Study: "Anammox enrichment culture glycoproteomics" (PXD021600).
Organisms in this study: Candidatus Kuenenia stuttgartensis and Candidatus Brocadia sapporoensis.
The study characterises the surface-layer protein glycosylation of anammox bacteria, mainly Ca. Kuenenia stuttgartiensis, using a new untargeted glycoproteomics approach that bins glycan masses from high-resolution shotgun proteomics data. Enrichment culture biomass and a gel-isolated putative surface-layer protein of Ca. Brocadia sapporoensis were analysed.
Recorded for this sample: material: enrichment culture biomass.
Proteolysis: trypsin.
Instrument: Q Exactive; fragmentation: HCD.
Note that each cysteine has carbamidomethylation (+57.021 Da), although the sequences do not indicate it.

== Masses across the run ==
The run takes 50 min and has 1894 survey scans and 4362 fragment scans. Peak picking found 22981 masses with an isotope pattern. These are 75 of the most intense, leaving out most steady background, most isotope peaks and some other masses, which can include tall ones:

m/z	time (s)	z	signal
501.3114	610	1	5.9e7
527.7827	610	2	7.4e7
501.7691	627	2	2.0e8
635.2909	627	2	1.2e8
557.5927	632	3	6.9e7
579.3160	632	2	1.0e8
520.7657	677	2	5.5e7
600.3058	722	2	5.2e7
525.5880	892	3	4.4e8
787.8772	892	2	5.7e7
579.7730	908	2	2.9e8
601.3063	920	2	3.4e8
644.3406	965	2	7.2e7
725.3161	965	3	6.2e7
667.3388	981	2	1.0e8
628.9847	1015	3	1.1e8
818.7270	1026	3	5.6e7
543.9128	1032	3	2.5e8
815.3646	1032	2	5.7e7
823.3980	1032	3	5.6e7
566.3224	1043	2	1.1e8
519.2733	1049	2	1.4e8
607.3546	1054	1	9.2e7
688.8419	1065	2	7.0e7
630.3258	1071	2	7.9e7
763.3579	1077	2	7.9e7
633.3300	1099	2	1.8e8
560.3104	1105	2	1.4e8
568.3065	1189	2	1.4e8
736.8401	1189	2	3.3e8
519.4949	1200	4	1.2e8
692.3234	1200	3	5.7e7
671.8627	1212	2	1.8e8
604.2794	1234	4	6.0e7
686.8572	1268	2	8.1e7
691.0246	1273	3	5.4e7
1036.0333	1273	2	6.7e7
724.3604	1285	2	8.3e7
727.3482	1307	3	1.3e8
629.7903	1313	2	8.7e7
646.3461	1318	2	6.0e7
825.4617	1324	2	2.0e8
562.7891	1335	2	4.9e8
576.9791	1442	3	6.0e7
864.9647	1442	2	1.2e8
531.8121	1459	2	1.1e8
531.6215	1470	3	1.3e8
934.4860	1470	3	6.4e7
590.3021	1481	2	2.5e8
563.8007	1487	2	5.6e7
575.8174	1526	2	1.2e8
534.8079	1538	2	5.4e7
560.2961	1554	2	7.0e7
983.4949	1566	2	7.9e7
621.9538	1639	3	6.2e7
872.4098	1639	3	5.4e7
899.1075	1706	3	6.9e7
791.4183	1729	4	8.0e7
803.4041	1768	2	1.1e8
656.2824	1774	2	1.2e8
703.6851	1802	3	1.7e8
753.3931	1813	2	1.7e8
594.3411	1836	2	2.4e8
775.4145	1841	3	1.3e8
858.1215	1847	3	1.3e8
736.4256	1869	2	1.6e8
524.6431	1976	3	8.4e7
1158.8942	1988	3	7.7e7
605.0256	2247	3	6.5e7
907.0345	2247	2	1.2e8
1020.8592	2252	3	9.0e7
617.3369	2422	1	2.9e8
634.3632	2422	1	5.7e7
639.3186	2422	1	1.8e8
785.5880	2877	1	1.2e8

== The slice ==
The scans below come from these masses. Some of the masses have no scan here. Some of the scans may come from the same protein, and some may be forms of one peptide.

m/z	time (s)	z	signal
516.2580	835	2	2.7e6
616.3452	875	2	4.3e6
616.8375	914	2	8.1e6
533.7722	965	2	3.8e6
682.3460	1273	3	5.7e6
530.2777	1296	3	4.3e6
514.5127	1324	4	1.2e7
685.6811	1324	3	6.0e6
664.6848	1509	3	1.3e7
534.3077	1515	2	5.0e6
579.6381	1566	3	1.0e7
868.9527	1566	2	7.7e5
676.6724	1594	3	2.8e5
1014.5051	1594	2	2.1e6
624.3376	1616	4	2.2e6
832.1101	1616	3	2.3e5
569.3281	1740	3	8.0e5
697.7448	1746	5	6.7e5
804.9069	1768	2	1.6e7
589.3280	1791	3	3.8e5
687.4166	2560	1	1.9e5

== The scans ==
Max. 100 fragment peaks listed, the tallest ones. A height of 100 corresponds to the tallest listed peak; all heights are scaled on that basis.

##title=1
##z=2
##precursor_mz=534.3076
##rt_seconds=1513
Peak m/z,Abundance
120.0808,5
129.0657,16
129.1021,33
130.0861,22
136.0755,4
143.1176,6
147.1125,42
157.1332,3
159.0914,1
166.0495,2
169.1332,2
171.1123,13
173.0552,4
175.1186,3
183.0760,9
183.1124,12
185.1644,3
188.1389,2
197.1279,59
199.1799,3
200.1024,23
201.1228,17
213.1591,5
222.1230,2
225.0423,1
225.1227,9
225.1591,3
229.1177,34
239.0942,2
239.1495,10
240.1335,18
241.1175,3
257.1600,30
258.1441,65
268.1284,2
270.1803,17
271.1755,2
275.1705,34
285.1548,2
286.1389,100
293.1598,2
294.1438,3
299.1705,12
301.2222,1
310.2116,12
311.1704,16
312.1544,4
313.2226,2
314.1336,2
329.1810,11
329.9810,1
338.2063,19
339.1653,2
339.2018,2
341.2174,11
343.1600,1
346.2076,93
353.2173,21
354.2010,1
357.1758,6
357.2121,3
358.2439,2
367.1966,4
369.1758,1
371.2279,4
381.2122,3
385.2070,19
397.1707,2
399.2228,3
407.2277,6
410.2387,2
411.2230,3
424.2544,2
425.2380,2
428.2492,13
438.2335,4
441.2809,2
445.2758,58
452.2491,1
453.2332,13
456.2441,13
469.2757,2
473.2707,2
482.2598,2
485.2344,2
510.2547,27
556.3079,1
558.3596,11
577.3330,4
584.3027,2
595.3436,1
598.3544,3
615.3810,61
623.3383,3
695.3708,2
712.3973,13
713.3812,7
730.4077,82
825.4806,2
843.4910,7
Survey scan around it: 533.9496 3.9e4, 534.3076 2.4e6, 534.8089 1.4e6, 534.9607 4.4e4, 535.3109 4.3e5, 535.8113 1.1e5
Putative IDs:
1. (pyro)-QIIDGLVAQK, probability 0.99
Peak assignments:
- 286.1389: int(IDG)
- 346.2076: y3
- 730.4077: y7
- 258.1441: y2-NH3
- 615.3810: y6
- 197.1279: a2
- 445.2758: y4
- 147.1125: y1
- 275.1705: y2
- 229.1177: int(ID)
- 129.1021: y1-H2O
- 257.1600: y2-H2O
- 510.2547: b5
- 200.1024: int(AQ)
- 130.0861: y1-NH3
- 385.2070: int(DGLV)
- 338.2063: b3
- 201.1228: int(ID-CO)
- 270.1803: int(GLV)
- 453.2332: b4
- 712.3973: y7-H2O
- 428.2492: y4-NH3
- 171.1123: int(GL)
- 299.1705: int(VAQ)
- 310.2116: a3
- 341.2174: int(GLVA)
- 558.3596: y5
- 329.1810: y3-NH3
- 225.1227: b2
- 713.3812: y7-NH3
- 843.4910: y8
- 143.1176: int(GL-CO)
- 213.1591: int(LV)
- 173.0552: int(DG)
- 185.1644: int(LV-CO)
- 598.3544: y6-NH3
- 399.2228: int(IIDG)
- 623.3383: b6
- 825.4806: y8-H2O
- 425.2380: a4
- 482.2598: a5
- 595.3436: a6

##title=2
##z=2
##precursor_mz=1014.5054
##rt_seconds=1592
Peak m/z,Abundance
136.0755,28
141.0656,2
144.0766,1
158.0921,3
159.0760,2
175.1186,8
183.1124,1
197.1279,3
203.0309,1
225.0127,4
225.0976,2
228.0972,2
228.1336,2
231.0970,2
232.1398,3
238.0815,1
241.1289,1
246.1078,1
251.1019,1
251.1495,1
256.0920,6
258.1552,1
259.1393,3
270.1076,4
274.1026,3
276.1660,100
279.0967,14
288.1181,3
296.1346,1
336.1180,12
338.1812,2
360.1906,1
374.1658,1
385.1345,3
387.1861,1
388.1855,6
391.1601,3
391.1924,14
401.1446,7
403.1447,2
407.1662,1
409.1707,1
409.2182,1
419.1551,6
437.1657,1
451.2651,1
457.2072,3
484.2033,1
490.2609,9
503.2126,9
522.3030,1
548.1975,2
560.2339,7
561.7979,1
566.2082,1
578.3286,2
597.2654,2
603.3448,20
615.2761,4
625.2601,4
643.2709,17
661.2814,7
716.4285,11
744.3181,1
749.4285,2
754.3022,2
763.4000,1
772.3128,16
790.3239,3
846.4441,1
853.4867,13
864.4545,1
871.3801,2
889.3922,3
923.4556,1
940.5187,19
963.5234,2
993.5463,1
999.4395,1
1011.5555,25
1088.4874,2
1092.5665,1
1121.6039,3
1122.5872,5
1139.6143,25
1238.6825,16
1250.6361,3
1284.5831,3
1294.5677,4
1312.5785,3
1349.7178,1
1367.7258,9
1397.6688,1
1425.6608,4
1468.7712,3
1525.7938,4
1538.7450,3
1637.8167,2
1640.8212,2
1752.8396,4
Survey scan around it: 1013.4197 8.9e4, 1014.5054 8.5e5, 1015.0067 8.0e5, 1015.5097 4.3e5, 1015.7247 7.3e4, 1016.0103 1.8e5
Putative IDs:
1. (pyro)-QIYDGTEVQASHILVDTR, probability 0.99
Peak assignments:
- 276.1660: y2
- 136.0755: immonium Y
- 1139.6143: y10
- 1011.5555: y9
- 603.3448: y5
- 940.5187: y8
- 643.2709: b6-H2O
- 772.3128: b7-H2O
- 1238.6825: y11
- 391.1924: y3
- 279.0967: int(YD)
- 853.4867: y7
- 336.1180: int(YDG)
- 716.4285: y6
- 1367.7258: y12
- 503.2126: b4
- 490.2609: y4
- 175.1186: y1
- 560.2339: b5
- 661.2814: b6
- 388.1855: b3
- 256.0920: int(DGT-H2O)
- 1122.5872: y10-NH3
- 1752.8396: b16
- 270.1076: int(GTE-H2O)
- 1425.6608: b13
- 1294.5677: b12-H2O
- 1525.7938: y14
- 1121.6039: y10-H2O
- 1312.5785: b12
- 790.3239: b7
- 259.1393: y2-NH3
- 158.0921: y1-NH3
- 274.1026: int(DGT)
- 1468.7712: y13
- 1538.7450: b14
- 288.1181: int(GTE)
- 1284.5831: a12
- 889.3922: b8
- 197.1279: a2
- 871.3801: b8-H2O
- 141.0656: int(GT-H2O)
- 1088.4874: b10
- 231.0970: int(TE)
- 1640.8212: y15
- 159.0760: int(GT)
- 338.1812: int(SHI)
- 1637.8167: b15
- 225.0976: int(SH)
- 403.1447: int(DGTE)
- 228.1336: int(VQ)
- 360.1906: a3
- 387.1861: int(GTEV)
- 437.1657: int(YDGT)
- 1349.7178: y12-H2O
- 409.2182: int(ASHI)
- 763.4000: y14++
- 296.1346: int(ASH)
- 251.1019: int(YD-CO)
- 374.1658: y3-NH3
- 258.1552: y2-H2O
- 451.2651: int(SHIL)
- 999.4395: b9-H2O
- 251.1495: int(HI)
- 1397.6688: a13
- 561.7979: y10-NH3++
- 993.5463: y9-H2O

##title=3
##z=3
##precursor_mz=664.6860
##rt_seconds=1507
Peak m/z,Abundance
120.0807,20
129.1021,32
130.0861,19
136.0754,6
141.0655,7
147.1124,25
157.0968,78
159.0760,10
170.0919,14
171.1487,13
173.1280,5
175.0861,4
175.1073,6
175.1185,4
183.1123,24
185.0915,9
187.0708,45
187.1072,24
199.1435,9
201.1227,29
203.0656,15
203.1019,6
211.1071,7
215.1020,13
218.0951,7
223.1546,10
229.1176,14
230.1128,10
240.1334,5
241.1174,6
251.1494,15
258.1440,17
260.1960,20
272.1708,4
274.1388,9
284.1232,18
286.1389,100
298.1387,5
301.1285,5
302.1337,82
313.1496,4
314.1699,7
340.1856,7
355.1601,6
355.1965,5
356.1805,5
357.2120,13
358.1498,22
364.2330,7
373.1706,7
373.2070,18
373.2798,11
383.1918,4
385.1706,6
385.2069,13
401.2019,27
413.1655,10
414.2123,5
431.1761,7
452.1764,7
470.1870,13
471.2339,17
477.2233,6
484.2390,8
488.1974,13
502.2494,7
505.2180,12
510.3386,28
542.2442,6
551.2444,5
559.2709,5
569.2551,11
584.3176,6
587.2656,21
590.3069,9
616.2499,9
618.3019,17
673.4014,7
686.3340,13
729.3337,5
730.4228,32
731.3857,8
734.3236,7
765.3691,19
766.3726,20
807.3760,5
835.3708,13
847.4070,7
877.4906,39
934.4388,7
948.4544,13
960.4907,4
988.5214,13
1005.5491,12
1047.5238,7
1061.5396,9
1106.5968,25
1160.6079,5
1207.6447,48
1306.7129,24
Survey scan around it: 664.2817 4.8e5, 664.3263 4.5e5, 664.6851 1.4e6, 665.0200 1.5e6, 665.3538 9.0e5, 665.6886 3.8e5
Putative IDs:
1. VGEVSDVVTTQFGYHIIK, probability 0.99
Peak assignments:
- 286.1389: b3
- 302.1337: int(VSD)
- 157.0968: b2
- 1207.6447: y10
- 187.0708: int(GE)
- 877.4906: y7
- 730.4228: y6
- 129.1021: a2
- 201.1227: int(VT)
- 510.3386: y4
- 401.2019: int(VSDV)
- 1106.5968: y9
- 147.1124: y1
- 1306.7129: y11
- 187.1072: int(VS)
- 183.1123: int(VT-H2O)
- 358.1498: int(GYH)
- 587.2656: b6
- 120.0807: immonium F
- 260.1960: y2
- 130.0861: y1-NH3
- 284.1232: int(VSD-H2O)
- 258.1440: a3
- 471.2339: int(GYHI)
- 251.1494: int(HI)
- 203.0656: int(SD)
- 229.1176: int(EV)
- 215.1020: int(DV)
- 988.5214: y8-NH3
- 686.3340: b7
- 171.1487: int(VV-CO)
- 357.2120: a4
- 385.2069: b4
- 505.2180: int(FGYH)
- 1005.5491: y8
- 373.2798: y3
- 569.2551: b6-H2O
- 159.0760: int(GE-CO)
- 223.1546: int(HI-CO)
- 230.1128: int(TQ)
- 199.1435: int(VV)
- 185.0915: int(TT-H2O)
- 364.2330: int(HII)
- 673.4014: y5
- 431.1761: int(EVSD)
- 373.1706: int(GEVS)
- 211.1071: int(EV-H2O)
- 314.1699: int(DVV)
- 175.1073: int(TT-CO)
- 136.0754: immonium Y
- 203.1019: int(TT)
- 414.2123: int(YHI)
- 559.2709: a6
- 173.1280: int(VT-CO)
- 301.1285: int(YH)

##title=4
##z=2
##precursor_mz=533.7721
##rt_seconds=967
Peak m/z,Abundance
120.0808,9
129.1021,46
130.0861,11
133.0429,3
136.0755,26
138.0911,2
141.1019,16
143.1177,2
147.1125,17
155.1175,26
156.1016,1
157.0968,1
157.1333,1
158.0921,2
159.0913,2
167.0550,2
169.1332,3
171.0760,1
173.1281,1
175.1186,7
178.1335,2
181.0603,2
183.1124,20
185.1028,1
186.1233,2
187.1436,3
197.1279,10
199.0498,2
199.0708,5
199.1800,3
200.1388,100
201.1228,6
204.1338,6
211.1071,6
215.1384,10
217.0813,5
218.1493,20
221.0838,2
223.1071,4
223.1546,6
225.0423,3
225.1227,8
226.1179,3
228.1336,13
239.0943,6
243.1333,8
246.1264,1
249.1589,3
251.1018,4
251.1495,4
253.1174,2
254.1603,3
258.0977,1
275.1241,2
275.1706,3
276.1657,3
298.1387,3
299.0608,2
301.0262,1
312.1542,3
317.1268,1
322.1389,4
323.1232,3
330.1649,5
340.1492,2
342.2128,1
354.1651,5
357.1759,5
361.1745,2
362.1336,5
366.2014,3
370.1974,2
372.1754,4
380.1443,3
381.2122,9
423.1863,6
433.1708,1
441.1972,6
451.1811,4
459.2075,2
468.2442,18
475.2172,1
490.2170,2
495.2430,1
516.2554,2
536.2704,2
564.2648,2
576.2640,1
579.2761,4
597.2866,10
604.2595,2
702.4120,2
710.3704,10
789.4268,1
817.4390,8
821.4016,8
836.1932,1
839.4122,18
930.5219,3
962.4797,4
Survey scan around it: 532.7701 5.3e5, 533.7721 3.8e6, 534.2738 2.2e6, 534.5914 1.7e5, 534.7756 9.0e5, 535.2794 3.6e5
Putative IDs:
1. NIELESYAK, probability 0.99
Peak assignments:
- 200.1388: a2
- 129.1021: y1-H2O
- 136.0755: immonium Y
- 218.1493: y2
- 468.2442: y4
- 839.4122: y7
- 147.1125: y1
- 228.1336: b2
- 130.0861: y1-NH3
- 710.3704: y6
- 215.1384: int(IE-CO)
- 597.2866: y5
- 381.2122: y3
- 821.4016: y7-H2O
- 243.1333: int(IE)
- 225.1227: int(IE-H2O)
- 211.1071: b2-NH3
- 201.1228: y2-NH3
- 217.0813: int(ES)
- 362.1336: int(ESY-H2O)
- 357.1759: b3
- 199.0708: int(ES-H2O)
- 330.1649: int(LES)
- 354.1651: int(ELE-H2O)
- 579.2761: y5-H2O
- 223.1071: int(SY-CO)
- 322.1389: int(SYA)
- 251.1018: int(SY)
- 451.1811: int(ESYA)
- 372.1754: int(ELE)
- 312.1542: int(LES-H2O)
- 380.1443: int(ESY)
- 340.1492: b3-NH3
- 459.2075: int(ELES)

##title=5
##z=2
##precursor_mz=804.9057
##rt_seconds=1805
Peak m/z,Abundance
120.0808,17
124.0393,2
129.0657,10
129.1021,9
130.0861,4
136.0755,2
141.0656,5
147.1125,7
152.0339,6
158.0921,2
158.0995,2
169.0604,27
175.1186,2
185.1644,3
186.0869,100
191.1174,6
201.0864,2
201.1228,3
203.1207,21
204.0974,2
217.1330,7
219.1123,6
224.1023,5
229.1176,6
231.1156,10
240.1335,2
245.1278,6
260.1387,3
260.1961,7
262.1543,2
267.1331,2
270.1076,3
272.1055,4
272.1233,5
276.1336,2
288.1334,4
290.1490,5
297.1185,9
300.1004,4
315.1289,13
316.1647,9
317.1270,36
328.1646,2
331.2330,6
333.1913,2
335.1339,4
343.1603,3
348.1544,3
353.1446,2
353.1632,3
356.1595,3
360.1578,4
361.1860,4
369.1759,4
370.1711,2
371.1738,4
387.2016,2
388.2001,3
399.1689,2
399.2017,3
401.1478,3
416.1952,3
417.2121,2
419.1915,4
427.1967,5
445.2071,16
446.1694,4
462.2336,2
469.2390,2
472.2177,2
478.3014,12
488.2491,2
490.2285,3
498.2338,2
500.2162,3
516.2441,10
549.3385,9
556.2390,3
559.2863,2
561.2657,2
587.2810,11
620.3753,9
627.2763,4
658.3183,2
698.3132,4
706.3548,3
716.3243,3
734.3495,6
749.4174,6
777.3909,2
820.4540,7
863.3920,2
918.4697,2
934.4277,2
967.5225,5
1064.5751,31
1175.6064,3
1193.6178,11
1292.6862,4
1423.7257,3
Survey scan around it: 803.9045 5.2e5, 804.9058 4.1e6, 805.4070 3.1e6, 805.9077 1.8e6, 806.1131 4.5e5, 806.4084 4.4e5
Putative IDs:
1. GQMVEPFAEAAFALK, probability 0.99
Peak assignments:
- 186.0869: b2
- 317.1270: b3
- 1064.5751: y10
- 169.0604: b2-NH3
- 203.1207: int(MV-CO)
- 120.0808: immonium F
- 445.2071: int(EPFA)
- 478.3014: y4
- 587.2810: int(PFAEAA)
- 1193.6178: y11
- 231.1156: int(MV)
- 516.2441: int(PFAEA)
- 549.3385: y5
- 620.3753: y6
- 316.1647: int(PFA)
- 129.1021: y1-H2O
- 217.1330: int(PF-CO)
- 260.1961: y2
- 820.4540: y8
- 147.1125: y1
- 219.1123: int(FA)
- 749.4174: y7
- 229.1176: int(VE)
- 245.1278: int(PF)
- 191.1174: int(FA-CO)
- 331.2330: y3
- 967.5225: y9
- 272.1233: int(AEA)
- 290.1490: int(AAF)
- 130.0861: y1-NH3
- 360.1578: int(MVE)
- 1292.6862: y12
- 300.1004: b3-NH3
- 419.1915: int(FAEA)
- 361.1860: int(AAFA)
- 416.1952: b4
- 388.2001: a4
- 201.1228: int(VE-CO)
- 1175.6064: y11-H2O
- 343.1603: int(AEAA)
- 348.1544: int(FAE)
- 1423.7257: y13
- 158.0921: a2
- 201.0864: int(AE)
- 399.1689: b4-NH3

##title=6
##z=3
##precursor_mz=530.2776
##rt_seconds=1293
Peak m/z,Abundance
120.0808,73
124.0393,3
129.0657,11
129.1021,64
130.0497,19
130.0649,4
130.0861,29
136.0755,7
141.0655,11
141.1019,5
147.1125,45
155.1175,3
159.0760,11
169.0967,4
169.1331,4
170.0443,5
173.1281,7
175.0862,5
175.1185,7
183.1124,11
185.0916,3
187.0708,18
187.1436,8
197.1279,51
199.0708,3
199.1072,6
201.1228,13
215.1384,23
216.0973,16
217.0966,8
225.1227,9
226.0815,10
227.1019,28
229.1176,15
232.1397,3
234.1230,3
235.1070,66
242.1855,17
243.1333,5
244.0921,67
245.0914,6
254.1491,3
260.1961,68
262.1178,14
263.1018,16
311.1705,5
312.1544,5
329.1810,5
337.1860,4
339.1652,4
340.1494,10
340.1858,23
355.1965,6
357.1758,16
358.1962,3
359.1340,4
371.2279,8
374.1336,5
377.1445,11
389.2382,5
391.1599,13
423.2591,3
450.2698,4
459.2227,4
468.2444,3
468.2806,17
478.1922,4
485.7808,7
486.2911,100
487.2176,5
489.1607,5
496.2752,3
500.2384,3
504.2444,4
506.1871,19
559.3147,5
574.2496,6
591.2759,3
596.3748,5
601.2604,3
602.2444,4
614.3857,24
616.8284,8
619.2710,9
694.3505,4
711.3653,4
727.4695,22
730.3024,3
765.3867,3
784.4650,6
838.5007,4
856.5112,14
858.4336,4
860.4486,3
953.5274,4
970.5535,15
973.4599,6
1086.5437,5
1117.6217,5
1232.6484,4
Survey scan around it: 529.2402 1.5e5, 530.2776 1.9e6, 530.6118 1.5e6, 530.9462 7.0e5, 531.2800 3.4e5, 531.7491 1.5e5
Putative IDs:
1. GGEIDFNELKPEIK, probability 0.99
Peak assignments:
- 486.2911: y4
- 120.0808: immonium F
- 260.1961: y2
- 244.0921: b3
- 235.1070: int(DF-CO)
- 129.1021: y1-H2O
- 147.1125: y1
- 130.0861: y1-NH3
- 227.1019: int(PE)
- 614.3857: y5
- 215.1384: int(EI-CO)
- 340.1858: int(PEI)
- 727.4695: y6
- 506.1871: int(DFNE)
- 187.0708: int(GE)
- 242.1855: y2-H2O
- 468.2806: y4-H2O
- 357.1758: b4
- 216.0973: a3
- 263.1018: int(DF)
- 229.1176: int(ID)
- 970.5535: y8
- 856.5112: y7
- 262.1178: int(FN)
- 391.1599: int(FNE)
- 201.1228: int(ID-CO)
- 377.1445: int(DFN)
- 159.0760: int(GE-CO)
- 226.0815: b3-H2O
- 225.1227: int(EI-H2O)
- 619.2710: b6
- 371.2279: y3-H2O
- 616.8284: y10++
- 485.7808: y8++
- 199.1072: int(PE-CO)
- 355.1965: int(KPE)
- 596.3748: y5-H2O
- 389.2382: y3
- 559.3147: y9++
- 243.1333: int(EI)
- 1117.6217: y9
- 329.1810: a4
- 953.5274: y8-NH3
- 1232.6484: y10
- 337.1860: int(KPE-H2O)
- 838.5007: y7-H2O
- 504.2444: int(FNEL)
- 339.1652: b4-H2O
- 591.2759: a6
- 234.1230: int(FN-CO)
- 601.2604: b6-H2O

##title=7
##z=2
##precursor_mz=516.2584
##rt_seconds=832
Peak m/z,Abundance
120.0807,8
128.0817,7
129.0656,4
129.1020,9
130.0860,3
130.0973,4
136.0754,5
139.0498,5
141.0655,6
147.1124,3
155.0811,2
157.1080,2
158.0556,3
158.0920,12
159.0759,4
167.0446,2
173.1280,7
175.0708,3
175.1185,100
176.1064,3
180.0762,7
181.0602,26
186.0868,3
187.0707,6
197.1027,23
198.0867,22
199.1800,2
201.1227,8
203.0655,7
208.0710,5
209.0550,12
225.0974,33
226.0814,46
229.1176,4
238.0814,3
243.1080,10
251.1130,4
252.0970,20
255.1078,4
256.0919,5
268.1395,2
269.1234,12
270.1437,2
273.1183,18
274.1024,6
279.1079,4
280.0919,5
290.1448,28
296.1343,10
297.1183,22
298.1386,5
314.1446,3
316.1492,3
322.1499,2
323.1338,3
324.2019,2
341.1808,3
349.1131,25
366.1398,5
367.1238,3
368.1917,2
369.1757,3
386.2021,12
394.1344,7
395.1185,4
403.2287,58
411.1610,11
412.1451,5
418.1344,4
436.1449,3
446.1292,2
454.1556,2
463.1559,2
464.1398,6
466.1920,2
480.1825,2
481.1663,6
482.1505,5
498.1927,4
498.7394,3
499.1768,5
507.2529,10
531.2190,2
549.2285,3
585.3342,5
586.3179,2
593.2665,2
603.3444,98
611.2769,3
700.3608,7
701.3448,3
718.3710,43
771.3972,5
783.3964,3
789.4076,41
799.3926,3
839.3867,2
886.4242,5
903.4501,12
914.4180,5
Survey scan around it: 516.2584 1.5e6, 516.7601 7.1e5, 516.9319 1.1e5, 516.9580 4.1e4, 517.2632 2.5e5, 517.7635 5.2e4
Putative IDs:
1. QNADSLLDR, probability 0.99
Peak assignments:
- 175.1185: y1
- 603.3444: y5
- 403.2287: y3
- 226.0814: b2-NH3
- 718.3710: y6
- 789.4076: y7
- 225.0974: b2-H2O
- 290.1448: y2
- 297.1183: b3-NH3
- 273.1183: y2-NH3
- 386.2021: y3-NH3
- 158.0920: y1-NH3
- 903.4501: y8
- 411.1610: b4-H2O
- 243.1080: b2
- 507.2529: parent-H2O++
- 296.1343: b3-H2O
- 201.1227: int(SL)
- 700.3608: y6-H2O
- 173.1280: int(SL-CO)
- 203.0655: int(DS)
- 187.0707: int(AD)
- 274.1024: int(ADS)
- 886.4242: y8-NH3
- 585.3342: y5-H2O
- 412.1451: b4-NH3
- 256.0919: int(ADS-H2O)
- 499.1768: b5-NH3
- 771.3972: y7-H2O
- 298.1386: int(DSL-H2O)
- 229.1176: int(LD)
- 159.0759: int(AD-CO)
- 498.1927: b5-H2O
- 316.1492: int(DSL)
- 314.1446: b3
- 611.2769: b6-H2O
- 701.3448: y6-NH3
- 186.0868: int(NA)
- 175.0708: int(DS-CO)
- 157.1080: y1-H2O
- 839.3867: b8-H2O
- 586.3179: y5-NH3

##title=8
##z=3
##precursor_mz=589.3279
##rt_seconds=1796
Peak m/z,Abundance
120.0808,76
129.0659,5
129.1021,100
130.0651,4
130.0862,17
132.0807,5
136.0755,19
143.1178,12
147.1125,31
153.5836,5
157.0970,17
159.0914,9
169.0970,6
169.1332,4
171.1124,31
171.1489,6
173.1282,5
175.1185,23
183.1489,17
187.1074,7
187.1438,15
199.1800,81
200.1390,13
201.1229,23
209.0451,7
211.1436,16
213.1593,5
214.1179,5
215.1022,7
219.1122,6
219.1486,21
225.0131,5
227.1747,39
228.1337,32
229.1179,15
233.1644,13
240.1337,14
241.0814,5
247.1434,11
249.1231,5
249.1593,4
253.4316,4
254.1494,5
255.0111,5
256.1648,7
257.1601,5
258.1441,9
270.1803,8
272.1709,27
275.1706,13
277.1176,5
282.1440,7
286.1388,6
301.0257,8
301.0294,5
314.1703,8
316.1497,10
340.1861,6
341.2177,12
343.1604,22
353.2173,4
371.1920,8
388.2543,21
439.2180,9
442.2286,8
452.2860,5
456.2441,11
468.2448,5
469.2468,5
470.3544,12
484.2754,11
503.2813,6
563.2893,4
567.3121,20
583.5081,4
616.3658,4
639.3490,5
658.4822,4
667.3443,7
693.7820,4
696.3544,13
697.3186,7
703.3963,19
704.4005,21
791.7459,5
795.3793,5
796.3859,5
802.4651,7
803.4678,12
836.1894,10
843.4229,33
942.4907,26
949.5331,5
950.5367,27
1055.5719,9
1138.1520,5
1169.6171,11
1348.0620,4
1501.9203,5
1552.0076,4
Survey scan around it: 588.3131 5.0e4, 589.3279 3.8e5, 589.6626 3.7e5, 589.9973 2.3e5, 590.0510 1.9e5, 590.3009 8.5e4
Putative IDs:
1. IGVVDLNIVFEKYEK, probability 0.99
Peak assignments:
- 129.1021: y1-H2O
- 120.0808: immonium F
- 843.4229: y6
- 147.1125: y1
- 171.1124: b2
- 942.4907: y7
- 343.1604: int(DLN)
- 567.3121: y4
- 136.0755: immonium Y
- 130.0862: y1-NH3
- 696.3544: y5
- 143.1178: a2
- 341.2177: int(LNI)
- 1169.6171: y9
- 456.2441: int(DLNI)
- 484.2754: b5
- 258.1441: y2-H2O
- 439.2180: y3
- 1055.5719: y8
- 371.1920: int(GVVD)
- 314.1703: int(VVD)
- 442.2286: int(VDLN)
- 270.1803: b3
- 256.1648: int(GVV)

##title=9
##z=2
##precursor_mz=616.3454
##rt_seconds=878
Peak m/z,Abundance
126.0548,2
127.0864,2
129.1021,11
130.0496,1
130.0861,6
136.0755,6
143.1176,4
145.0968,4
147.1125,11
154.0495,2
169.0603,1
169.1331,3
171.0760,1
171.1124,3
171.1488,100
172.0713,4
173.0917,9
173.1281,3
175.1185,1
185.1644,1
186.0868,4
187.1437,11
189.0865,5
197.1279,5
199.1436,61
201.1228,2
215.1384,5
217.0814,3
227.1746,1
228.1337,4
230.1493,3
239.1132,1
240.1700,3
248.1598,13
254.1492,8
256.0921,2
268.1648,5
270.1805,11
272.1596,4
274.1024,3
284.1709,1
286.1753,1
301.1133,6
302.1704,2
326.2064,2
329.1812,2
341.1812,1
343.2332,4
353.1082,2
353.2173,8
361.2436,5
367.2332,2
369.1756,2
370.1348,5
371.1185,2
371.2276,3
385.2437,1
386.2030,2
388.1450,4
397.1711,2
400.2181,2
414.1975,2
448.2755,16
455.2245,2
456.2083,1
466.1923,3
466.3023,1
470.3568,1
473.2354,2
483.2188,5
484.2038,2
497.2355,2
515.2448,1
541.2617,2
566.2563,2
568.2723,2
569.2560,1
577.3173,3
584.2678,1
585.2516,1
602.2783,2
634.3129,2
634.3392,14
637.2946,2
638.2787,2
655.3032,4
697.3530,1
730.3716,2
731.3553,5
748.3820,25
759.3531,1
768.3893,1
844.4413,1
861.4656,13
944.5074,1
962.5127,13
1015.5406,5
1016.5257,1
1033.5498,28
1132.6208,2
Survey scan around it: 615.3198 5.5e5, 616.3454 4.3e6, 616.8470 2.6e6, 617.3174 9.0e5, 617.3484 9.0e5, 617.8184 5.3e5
Putative IDs:
1. VVATINGESITK, probability 0.99
Peak assignments:
- 171.1488: a2
- 199.1436: b2
- 1033.5498: y10
- 748.3820: y7
- 448.2755: y4
- 634.3392: y6
- 248.1598: y2
- 962.5127: y9
- 861.4656: y8
- 187.1437: int(TI-CO)
- 270.1805: b3
- 147.1125: y1
- 129.1021: y1-H2O
- 173.0917: int(AT)
- 254.1492: int(VAT-H2O)
- 353.2173: b4-H2O
- 130.0861: y1-NH3
- 301.1133: int(NGE)
- 215.1384: int(TI)
- 197.1279: int(TI-H2O)
- 361.2436: y3
- 1015.5406: y10-H2O
- 731.3553: y7-NH3
- 268.1648: int(ATI-H2O)
- 189.0865: int(ES-CO)
- 145.0968: int(AT-CO)
- 343.2332: y3-H2O
- 228.1337: int(IN)
- 272.1596: int(VAT)
- 388.1450: int(NGES)
- 172.0713: int(NG)
- 143.1176: int(VA-CO)
- 173.1281: int(SI-CO)
- 171.1124: int(VA)
- 577.3173: y5
- 230.1493: y2-H2O
- 217.0814: int(ES)
- 274.1024: int(GES)
- 371.2276: b4
- 201.1228: int(SI)
- 730.3716: y7-H2O
- 400.2181: int(ATIN)
- 256.0921: int(GES-H2O)
- 302.1704: int(SIT)
- 1132.6208: y11
- 386.2030: int(TING)
- 329.1812: int(TIN)
- 414.1975: int(INGE)
- 385.2437: int(VATI)
- 944.5074: y9-H2O
- 1016.5257: y10-NH3
- 466.3023: b5-H2O
- 286.1753: int(ATI)
- 844.4413: y8-NH3

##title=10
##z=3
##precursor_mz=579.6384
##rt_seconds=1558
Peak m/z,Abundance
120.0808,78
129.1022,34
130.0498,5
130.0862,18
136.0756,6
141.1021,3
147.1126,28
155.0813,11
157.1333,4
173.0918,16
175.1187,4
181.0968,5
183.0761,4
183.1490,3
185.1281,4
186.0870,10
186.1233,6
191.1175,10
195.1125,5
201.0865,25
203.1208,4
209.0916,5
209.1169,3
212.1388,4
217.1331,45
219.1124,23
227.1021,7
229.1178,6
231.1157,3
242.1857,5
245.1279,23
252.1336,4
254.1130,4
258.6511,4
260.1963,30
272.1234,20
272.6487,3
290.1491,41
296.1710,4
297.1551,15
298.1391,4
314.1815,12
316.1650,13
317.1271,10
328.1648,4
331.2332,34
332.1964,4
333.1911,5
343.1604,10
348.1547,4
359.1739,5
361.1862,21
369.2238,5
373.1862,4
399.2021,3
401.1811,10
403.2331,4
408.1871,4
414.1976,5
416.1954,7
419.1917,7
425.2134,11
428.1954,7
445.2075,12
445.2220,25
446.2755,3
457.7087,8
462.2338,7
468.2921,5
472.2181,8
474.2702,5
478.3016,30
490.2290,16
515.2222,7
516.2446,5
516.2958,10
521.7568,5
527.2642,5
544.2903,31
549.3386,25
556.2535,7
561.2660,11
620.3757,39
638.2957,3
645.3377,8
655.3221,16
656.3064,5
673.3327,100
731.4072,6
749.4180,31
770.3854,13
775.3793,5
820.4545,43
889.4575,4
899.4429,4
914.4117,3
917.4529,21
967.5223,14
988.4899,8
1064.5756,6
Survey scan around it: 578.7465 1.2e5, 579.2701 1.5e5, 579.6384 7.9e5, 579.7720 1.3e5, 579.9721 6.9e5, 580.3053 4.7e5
Against scan 5, this peptide measures about 128.10 Da heavier. Recurring here: that scan's y3, y4, y5, y6, y7, y8, y9 and y10. Shifted by that mass: that scan's b2 to 314.1815 (b3 here), b3 to 445.2220 (b4 here), b4 to 544.2903 (b5 here).
Putative IDs:
1. KGQMVEPFAEAAFALK, probability 0.99
Peak assignments:
- 673.3327: b6
- 120.0808: immonium F
- 217.1331: int(PF-CO)
- 820.4545: y8
- 290.1491: int(AAF)
- 620.3757: y6
- 129.1022: y1-H2O
- 331.2332: y3
- 749.4180: y7
- 544.2903: b5
- 260.1963: y2
- 478.3016: y4
- 147.1126: y1
- 549.3386: y5
- 445.2220: b4
- 201.0865: int(AE)
- 245.1279: int(PF)
- 219.1124: int(FA)
- 917.4529: b8
- 361.1862: int(AAFA)
- 272.1234: int(AEA)
- 130.0862: y1-NH3
- 655.3221: b6-H2O
- 173.0918: int(AE-CO)
- 297.1551: b3-NH3
- 967.5223: y9
- 770.3854: b7
- 316.1650: int(PFA)
- 314.1815: b3
- 445.2075: int(EPFA)
- 191.1175: int(FA-CO)
- 516.2958: a5
- 186.0870: int(GQ)
- 317.1271: int(GQM)
- 343.1604: int(AEAA)
- 988.4899: b9
- 645.3377: a6
- 227.1021: int(EP)
- 419.1917: int(FAEA)
- 416.1954: int(GQMV)
- 428.1954: b4-NH3
- 1064.5756: y10
- 186.1233: b2
- 229.1178: int(VE)
- 731.4072: y7-H2O
- 516.2446: int(PFAEA)
- 656.3064: b6-NH3
- 242.1857: y2-H2O
- 209.0916: int(EP-H2O)
- 359.1739: int(QMV)
- 527.2642: b5-NH3
- 296.1710: b3-H2O
- 254.1130: int(AEA-H2O)
- 157.1333: int(AL-CO)
- 203.1208: int(MV-CO)
- 403.2331: int(AFAL)
- 889.4575: a8
- 185.1281: int(AL)
- 348.1547: int(FAE)
- 328.1648: b6-H2O++
- 332.1964: int(FAL)
- 899.4429: b8-H2O
- 183.0761: int(AE-H2O)
- 231.1157: int(MV)
- 272.6487: b5++

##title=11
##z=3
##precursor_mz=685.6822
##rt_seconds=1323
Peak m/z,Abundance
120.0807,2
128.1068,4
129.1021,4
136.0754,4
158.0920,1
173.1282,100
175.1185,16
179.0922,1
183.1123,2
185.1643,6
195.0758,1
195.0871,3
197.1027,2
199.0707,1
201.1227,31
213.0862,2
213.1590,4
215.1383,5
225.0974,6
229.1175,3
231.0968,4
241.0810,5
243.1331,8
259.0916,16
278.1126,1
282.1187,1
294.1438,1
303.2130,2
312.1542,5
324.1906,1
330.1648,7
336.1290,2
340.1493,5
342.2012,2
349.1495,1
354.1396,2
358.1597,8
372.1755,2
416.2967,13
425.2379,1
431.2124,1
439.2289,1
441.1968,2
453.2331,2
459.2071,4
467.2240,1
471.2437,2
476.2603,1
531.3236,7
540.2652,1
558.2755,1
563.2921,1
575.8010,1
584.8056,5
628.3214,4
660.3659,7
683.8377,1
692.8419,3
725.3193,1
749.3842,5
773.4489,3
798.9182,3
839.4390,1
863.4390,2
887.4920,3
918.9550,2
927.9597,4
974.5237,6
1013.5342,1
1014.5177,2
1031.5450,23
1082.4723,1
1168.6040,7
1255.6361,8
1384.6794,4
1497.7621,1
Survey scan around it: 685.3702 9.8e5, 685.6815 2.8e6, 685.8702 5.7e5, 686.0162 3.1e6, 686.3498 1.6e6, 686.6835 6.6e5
Putative IDs:
1. SLEEVLESHGSNIEDLKR, probability 0.99
Peak assignments:
- 173.1282: a2
- 201.1227: b2
- 1031.5450: y9
- 175.1185: y1
- 259.0916: int(EE)
- 416.2967: y3
- 1255.6361: y11
- 243.1331: int(LE)
- 358.1597: int(EEV)
- 330.1648: b3
- 1168.6040: y10
- 660.3659: y5
- 531.3236: y4
- 185.1643: int(VL-CO)
- 974.5237: y8
- 225.0974: int(SH)
- 749.3842: y13++
- 584.8056: y10++
- 340.1493: int(EEV-H2O)
- 241.0810: int(EE-H2O)
- 312.1542: b3-H2O
- 215.1383: int(LE-CO)
- 459.2071: b4
- 628.3214: y11++
- 1384.6794: y12
- 213.1590: int(VL)
- 231.0968: int(EE-CO)
- 927.9597: y16++
- 887.4920: y7
- 798.9182: y14++
- 229.1175: int(EV)
- 195.0871: int(HG)
- 692.8419: y12++
- 773.4489: y6
- 303.2130: y2
- 183.1123: b2-H2O
- 197.1027: int(SH-CO)
- 918.9550: y16-H2O++
- 471.2437: int(LEEV)
- 342.2012: int(EVL)
- 441.1968: b4-H2O
- 863.4390: y15++
- 336.1290: int(ESH-H2O)
- 1014.5177: y9-NH3
- 354.1396: int(ESH)
- 372.1755: int(LEE)
- 282.1187: int(SHG)
- 324.1906: int(EVL-H2O)
- 1013.5342: y9-H2O
- 1497.7621: y13
- 158.0920: y1-NH3
- 558.2755: b5
- 683.8377: y12-H2O++
- 540.2652: b5-H2O
- 431.2124: a4
- 467.2240: int(LESH)
- 575.8010: y10-H2O++

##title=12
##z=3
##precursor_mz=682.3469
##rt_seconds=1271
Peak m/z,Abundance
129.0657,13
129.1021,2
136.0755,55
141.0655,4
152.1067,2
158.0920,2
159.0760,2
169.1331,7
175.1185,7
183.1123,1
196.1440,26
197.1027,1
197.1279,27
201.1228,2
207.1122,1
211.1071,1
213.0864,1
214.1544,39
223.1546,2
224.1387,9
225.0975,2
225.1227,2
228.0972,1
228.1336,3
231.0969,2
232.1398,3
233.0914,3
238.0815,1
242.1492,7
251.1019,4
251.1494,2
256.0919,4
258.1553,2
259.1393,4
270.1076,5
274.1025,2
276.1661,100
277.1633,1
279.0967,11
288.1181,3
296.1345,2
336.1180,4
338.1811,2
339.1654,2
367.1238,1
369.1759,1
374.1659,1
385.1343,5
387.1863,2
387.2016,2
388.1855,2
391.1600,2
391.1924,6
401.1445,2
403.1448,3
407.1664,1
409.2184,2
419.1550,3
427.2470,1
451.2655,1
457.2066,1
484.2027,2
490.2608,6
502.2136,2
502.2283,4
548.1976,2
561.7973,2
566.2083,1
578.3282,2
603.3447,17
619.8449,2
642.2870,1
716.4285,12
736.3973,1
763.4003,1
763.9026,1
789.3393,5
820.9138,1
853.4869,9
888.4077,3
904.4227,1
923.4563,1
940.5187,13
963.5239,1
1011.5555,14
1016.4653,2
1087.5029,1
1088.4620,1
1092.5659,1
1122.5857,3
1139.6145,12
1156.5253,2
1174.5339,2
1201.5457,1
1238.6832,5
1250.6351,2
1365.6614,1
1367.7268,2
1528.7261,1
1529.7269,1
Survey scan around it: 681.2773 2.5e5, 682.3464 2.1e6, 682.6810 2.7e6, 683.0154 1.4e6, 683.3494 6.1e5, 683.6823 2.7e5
Relative to scan 2, the neutral mass is about 17.02 Da heavier. The peaks in common include that scan's y6, y7, y8, y9, y10, y11, y12 and y14++.
Putative IDs:
1. QIYDGTEVQASHILVDTR, probability 0.99
Peak assignments:
- 276.1661: y2
- 136.0755: immonium Y
- 214.1544: a2
- 603.3447: y5
- 1011.5555: y9
- 940.5187: y8
- 1139.6145: y10
- 716.4285: y6
- 279.0967: int(YD)
- 853.4869: y7
- 224.1387: b2-H2O
- 242.1492: b2
- 175.1185: y1
- 490.2608: y4
- 391.1924: y3
- 270.1076: int(GTE-H2O)
- 1238.6832: y11
- 789.3393: b7-H2O
- 336.1180: int(YDG)
- 251.1019: int(YD-CO)
- 256.0919: int(DGT-H2O)
- 141.0655: int(GT-H2O)
- 502.2283: b4-H2O
- 259.1393: y2-NH3
- 288.1181: int(GTE)
- 403.1448: int(DGTE)
- 228.1336: int(VQ)
- 888.4077: b8-H2O
- 1122.5857: y10-NH3
- 274.1025: int(DGT)
- 158.0920: y1-NH3
- 225.0975: int(SH)
- 223.1546: int(HI-CO)
- 159.0760: int(GT)
- 1174.5339: b11-H2O
- 387.2016: b3-H2O
- 231.0969: int(TE)
- 338.1811: int(SHI)
- 225.1227: b2-NH3
- 1367.7268: y12
- 296.1345: int(ASH)
- 409.2184: int(ASHI)
- 1016.4653: b9-H2O
- 251.1494: int(HI)
- 561.7973: y10-NH3++
- 619.8449: y11++
- 388.1855: b3-NH3
- 387.1863: int(GTEV)
- 258.1553: y2-H2O
- 213.0864: int(TE-H2O)
- 427.2470: y7++
- 1087.5029: b10-H2O
- 763.9026: y14++ iso1
- 197.1027: int(SH-CO)
- 374.1659: y3-NH3
- 451.2655: int(SHIL)
- 763.4003: y14++
- 820.9138: y15++

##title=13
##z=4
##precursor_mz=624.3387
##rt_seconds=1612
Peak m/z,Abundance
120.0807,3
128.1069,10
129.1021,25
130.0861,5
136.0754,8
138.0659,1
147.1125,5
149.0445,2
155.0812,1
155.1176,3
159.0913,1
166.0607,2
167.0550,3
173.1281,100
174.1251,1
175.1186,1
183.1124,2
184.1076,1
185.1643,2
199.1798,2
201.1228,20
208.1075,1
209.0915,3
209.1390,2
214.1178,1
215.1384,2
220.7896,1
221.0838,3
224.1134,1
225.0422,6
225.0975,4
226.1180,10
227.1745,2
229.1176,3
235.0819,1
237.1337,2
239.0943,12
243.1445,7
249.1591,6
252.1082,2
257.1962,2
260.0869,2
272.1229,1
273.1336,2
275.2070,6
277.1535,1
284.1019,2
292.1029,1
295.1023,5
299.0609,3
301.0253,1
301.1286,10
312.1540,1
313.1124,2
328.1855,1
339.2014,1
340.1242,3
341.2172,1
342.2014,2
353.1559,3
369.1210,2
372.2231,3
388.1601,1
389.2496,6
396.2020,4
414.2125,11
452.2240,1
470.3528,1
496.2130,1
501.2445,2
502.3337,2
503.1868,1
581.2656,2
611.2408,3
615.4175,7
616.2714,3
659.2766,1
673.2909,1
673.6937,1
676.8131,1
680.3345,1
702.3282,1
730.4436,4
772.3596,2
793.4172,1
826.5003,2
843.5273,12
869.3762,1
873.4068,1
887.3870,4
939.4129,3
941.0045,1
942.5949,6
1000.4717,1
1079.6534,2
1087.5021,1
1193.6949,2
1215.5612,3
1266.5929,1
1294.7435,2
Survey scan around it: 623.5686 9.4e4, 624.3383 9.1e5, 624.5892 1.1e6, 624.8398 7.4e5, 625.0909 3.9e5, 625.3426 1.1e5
Putative IDs:
1. TVLYHSDGVDITNHVIDLLNKK, probability 0.99
Peak assignments:
- 173.1281: a2
- 129.1021: y1-H2O
- 201.1228: b2
- 843.5273: y7
- 414.2125: int(LYH)
- 301.1286: int(YH)
- 136.0754: immonium Y
- 243.1445: int(NK)
- 615.4175: y5
- 389.2496: y3
- 249.1591: int(LY-CO)
- 275.2070: y2
- 942.5949: y8
- 130.0861: y1-NH3
- 147.1125: y1
- 730.4436: y6
- 225.0975: int(HS)
- 229.1176: int(DI)
- 372.2231: y3-NH3
- 340.1242: int(HSD)
- 353.1559: int(TNH)
- 502.3337: y4
- 260.0869: int(SDG)
- 342.2014: int(IDL)
- 183.1124: b2-H2O
- 273.1336: int(YH-CO)
- 1294.7435: y11
- 1079.6534: y9
- 257.1962: y2-H2O
- 209.1390: int(HV-CO)
- 227.1745: int(LL)
- 237.1337: int(HV)
- 252.1082: int(NH)
- 1193.6949: y10
- 826.5003: y7-NH3
- 199.1798: int(LL-CO)
- 501.2445: int(LYHS)
- 215.1384: int(IT)
- 873.4068: b8
- 388.1601: int(YHS)
- 1087.5021: b10
- 277.1535: int(LY)
- 272.1229: int(DGV)
- 328.1855: int(VDI)
- 452.2240: int(TNHV)
- 341.2172: int(LLN)
- 224.1134: int(NH-CO)
- 941.0045: y17++
- 503.1868: int(YHSD)

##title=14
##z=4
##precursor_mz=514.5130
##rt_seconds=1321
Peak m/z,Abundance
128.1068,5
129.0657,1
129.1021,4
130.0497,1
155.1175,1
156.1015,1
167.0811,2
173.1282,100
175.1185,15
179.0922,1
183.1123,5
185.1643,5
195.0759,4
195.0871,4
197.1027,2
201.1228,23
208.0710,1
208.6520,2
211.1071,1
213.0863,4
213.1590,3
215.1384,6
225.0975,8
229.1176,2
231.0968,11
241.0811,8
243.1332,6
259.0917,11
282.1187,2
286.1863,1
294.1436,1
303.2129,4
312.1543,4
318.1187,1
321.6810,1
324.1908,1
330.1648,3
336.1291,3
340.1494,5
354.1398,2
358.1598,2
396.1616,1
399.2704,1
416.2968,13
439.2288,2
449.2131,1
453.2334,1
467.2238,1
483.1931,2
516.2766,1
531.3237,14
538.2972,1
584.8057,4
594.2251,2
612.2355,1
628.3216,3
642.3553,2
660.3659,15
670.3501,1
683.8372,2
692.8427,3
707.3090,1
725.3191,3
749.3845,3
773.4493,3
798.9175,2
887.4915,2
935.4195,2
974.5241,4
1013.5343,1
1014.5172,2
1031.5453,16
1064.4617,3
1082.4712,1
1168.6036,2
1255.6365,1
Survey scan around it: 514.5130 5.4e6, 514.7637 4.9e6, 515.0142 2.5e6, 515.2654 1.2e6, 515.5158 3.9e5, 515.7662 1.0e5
Same neutral mass as scan 11, at another charge and at about the same time. Recurring here: that scan's y9, y10, y10++, y11, y11++, y12++, y13++ and y14++.
Putative IDs:
1. SLEEVLESHGSNIEDLKR, probability 0.99
Peak assignments:
- 173.1282: a2
- 201.1228: b2
- 1031.5453: y9
- 660.3659: y5
- 175.1185: y1
- 531.3237: y4
- 416.2968: y3
- 259.0917: int(EE)
- 231.0968: int(EE-CO)
- 225.0975: int(SH)
- 241.0811: int(EE-H2O)
- 243.1332: int(LE)
- 215.1384: int(LE-CO)
- 340.1494: int(EEV-H2O)
- 183.1123: b2-H2O
- 185.1643: int(VL-CO)
- 974.5241: y8
- 303.2129: y2
- 312.1543: b3-H2O
- 584.8057: y10++
- 195.0871: int(HG)
- 749.3845: y13++
- 628.3216: y11++
- 773.4493: y6
- 213.1590: int(VL)
- 336.1291: int(ESH-H2O)
- 692.8427: y12++
- 330.1648: b3
- 197.1027: int(SH-CO)
- 683.8372: y12-H2O++
- 208.6520: y3++
- 887.4915: y7
- 229.1176: int(EV)
- 642.3553: y5-H2O
- 1014.5172: y9-NH3
- 358.1598: int(EEV)
- 282.1187: int(SHG)
- 1168.6036: y10
- 354.1398: int(ESH)
- 798.9175: y14++
- 1255.6365: y11
- 516.2766: y9++
- 399.2704: y3-NH3
- 286.1863: y2-NH3
- 321.6810: y5-H2O++
- 396.1616: int(HGSN)
- 211.1071: int(EV-H2O)
- 467.2238: int(LESH)
- 1013.5343: y9-H2O

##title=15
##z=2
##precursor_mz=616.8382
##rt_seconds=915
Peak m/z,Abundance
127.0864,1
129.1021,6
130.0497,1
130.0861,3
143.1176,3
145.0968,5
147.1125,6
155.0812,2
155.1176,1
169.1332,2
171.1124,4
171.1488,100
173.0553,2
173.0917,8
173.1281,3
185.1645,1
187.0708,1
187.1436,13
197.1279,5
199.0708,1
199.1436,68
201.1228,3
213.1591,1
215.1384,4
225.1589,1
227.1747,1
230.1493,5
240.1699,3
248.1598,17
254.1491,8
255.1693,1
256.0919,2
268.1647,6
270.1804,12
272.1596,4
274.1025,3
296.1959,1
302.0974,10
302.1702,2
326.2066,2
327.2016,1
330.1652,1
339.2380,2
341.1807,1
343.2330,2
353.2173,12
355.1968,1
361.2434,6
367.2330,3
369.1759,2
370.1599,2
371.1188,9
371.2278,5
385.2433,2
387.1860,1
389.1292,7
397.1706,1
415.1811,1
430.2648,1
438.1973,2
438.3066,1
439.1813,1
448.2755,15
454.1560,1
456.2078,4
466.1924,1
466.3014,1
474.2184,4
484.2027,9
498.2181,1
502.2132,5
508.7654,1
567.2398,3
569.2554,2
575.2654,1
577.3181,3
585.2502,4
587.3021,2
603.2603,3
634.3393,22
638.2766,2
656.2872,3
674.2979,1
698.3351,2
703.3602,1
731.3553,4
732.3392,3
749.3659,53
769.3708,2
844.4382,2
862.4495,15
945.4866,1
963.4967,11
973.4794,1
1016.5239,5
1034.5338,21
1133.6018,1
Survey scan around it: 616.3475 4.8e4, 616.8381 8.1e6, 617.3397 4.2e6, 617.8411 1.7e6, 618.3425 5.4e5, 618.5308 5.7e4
Compared with scan 9, this peptide measures about 0.99 Da heavier. The peaks in common include scan 9's b3, b4, y1, y2, y3, y4, y5 and y6. Shifted by that mass: scan 9's y7 to 749.3659, y8 to 862.4495, y9 to 963.4967, y10 to 1034.5338, y11 to 1133.6018.
Putative IDs:
1. VVATIN(deam)GESITK, probability 0.99
Peak assignments:
- 171.1488: a2
- 199.1436: b2
- 749.3659: y7
- 634.3393: y6
- 1034.5338: y10
- 248.1598: y2
- 862.4495: y8
- 448.2755: y4
- 187.1436: int(TI-CO)
- 270.1804: b3
- 353.2173: b4-H2O
- 963.4967: y9
- 302.0974: int(N(deam)GE)
- 254.1491: int(VAT-H2O)
- 173.0917: int(AT)
- 389.1292: int(N(deam)GES)
- 129.1021: y1-H2O
- 361.2434: y3
- 147.1125: y1
- 371.2278: b4
- 145.0968: int(AT-CO)
- 1016.5239: y10-H2O
- 197.1279: int(TI-H2O)
- 230.1493: y2-H2O
- 272.1596: int(VAT)
- 215.1384: int(TI)
- 731.3553: y7-H2O
- 171.1124: int(VA)
- 274.1025: int(GES)
- 577.3181: y5
- 130.0861: y1-NH3
- 201.1228: int(SI)
- 732.3392: y7-NH3
- 173.1281: int(SI-CO)
- 143.1176: int(VA-CO)
- 844.4382: y8-H2O
- 302.1702: int(SIT)
- 256.0919: int(GES-H2O)
- 343.2330: y3-H2O
- 155.0812: int(AT-H2O)
- 385.2433: int(VATI)
- 173.0553: int(N(deam)G)
- 415.1811: int(IN(deam)GE)
- 330.1652: int(TIN(deam))
- 945.4866: y9-H2O
- 387.1860: int(TIN(deam)G)
- 466.3014: b5-H2O
- 430.2648: y4-H2O
- 1133.6018: y11
- 508.7654: y10-H2O++
- 187.0708: int(GE)

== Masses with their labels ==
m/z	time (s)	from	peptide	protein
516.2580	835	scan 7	QNADSLLDR	surA
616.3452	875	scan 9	VVATINGESITK	surA
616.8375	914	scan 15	VVATIN(deam)GESITK	surA
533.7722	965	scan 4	NIELESYAK	Outer membrane protein (OmpH-like) (Q1Q7I1)
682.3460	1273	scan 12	QIYDGTEVQASHILVDTR	surA
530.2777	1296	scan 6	GGEIDFNELKPEIK	surA
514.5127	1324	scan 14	SLEEVLESHGSNIEDLKR	surA
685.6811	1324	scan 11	SLEEVLESHGSNIEDLKR	surA
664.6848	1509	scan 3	VGEVSDVVTTQFGYHIIK	surA
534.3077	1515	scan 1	(pyro)-QIIDGLVAQK	surA
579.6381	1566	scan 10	KGQMVEPFAEAAFALK	surA
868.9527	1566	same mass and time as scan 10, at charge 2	KGQMVEPFAEAAFALK	surA
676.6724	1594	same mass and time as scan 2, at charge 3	(pyro)-QIYDGTEVQASHILVDTR	surA
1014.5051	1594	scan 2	(pyro)-QIYDGTEVQASHILVDTR	surA
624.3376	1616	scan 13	TVLYHSDGVDITNHVIDLLNKK	Outer membrane protein (OmpH-like) (Q1Q7I1)
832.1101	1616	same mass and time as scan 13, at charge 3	TVLYHSDGVDITNHVIDLLNKK	Outer membrane protein (OmpH-like) (Q1Q7I1)
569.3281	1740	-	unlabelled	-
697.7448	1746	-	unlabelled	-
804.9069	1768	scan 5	GQMVEPFAEAAFALK	surA
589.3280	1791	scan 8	IGVVDLNIVFEKYEK	Outer membrane protein (OmpH-like) (Q1Q7I1)
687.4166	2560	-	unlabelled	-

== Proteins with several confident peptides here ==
- Scans 1, 2, 3, 5, 6, 7, 9, 10, 11, 12, 14 and 15: 9 peptides of peptidylprolyl isomerase (surA, Q1PW67, Kuenenia stuttgartiensis). These scans cover residues 54-65, 90-99, 138-155, 185-202, 256-289, 296-309 and 315-323 of its 333 residues.
- Scans 4, 8 and 13: 3 peptides of Outer membrane protein (OmpH-like) (kusta0034, Q1Q7I1, Kuenenia stuttgartiensis). These scans cover residues 45-59, 113-121 and 182-203 of its 211 residues.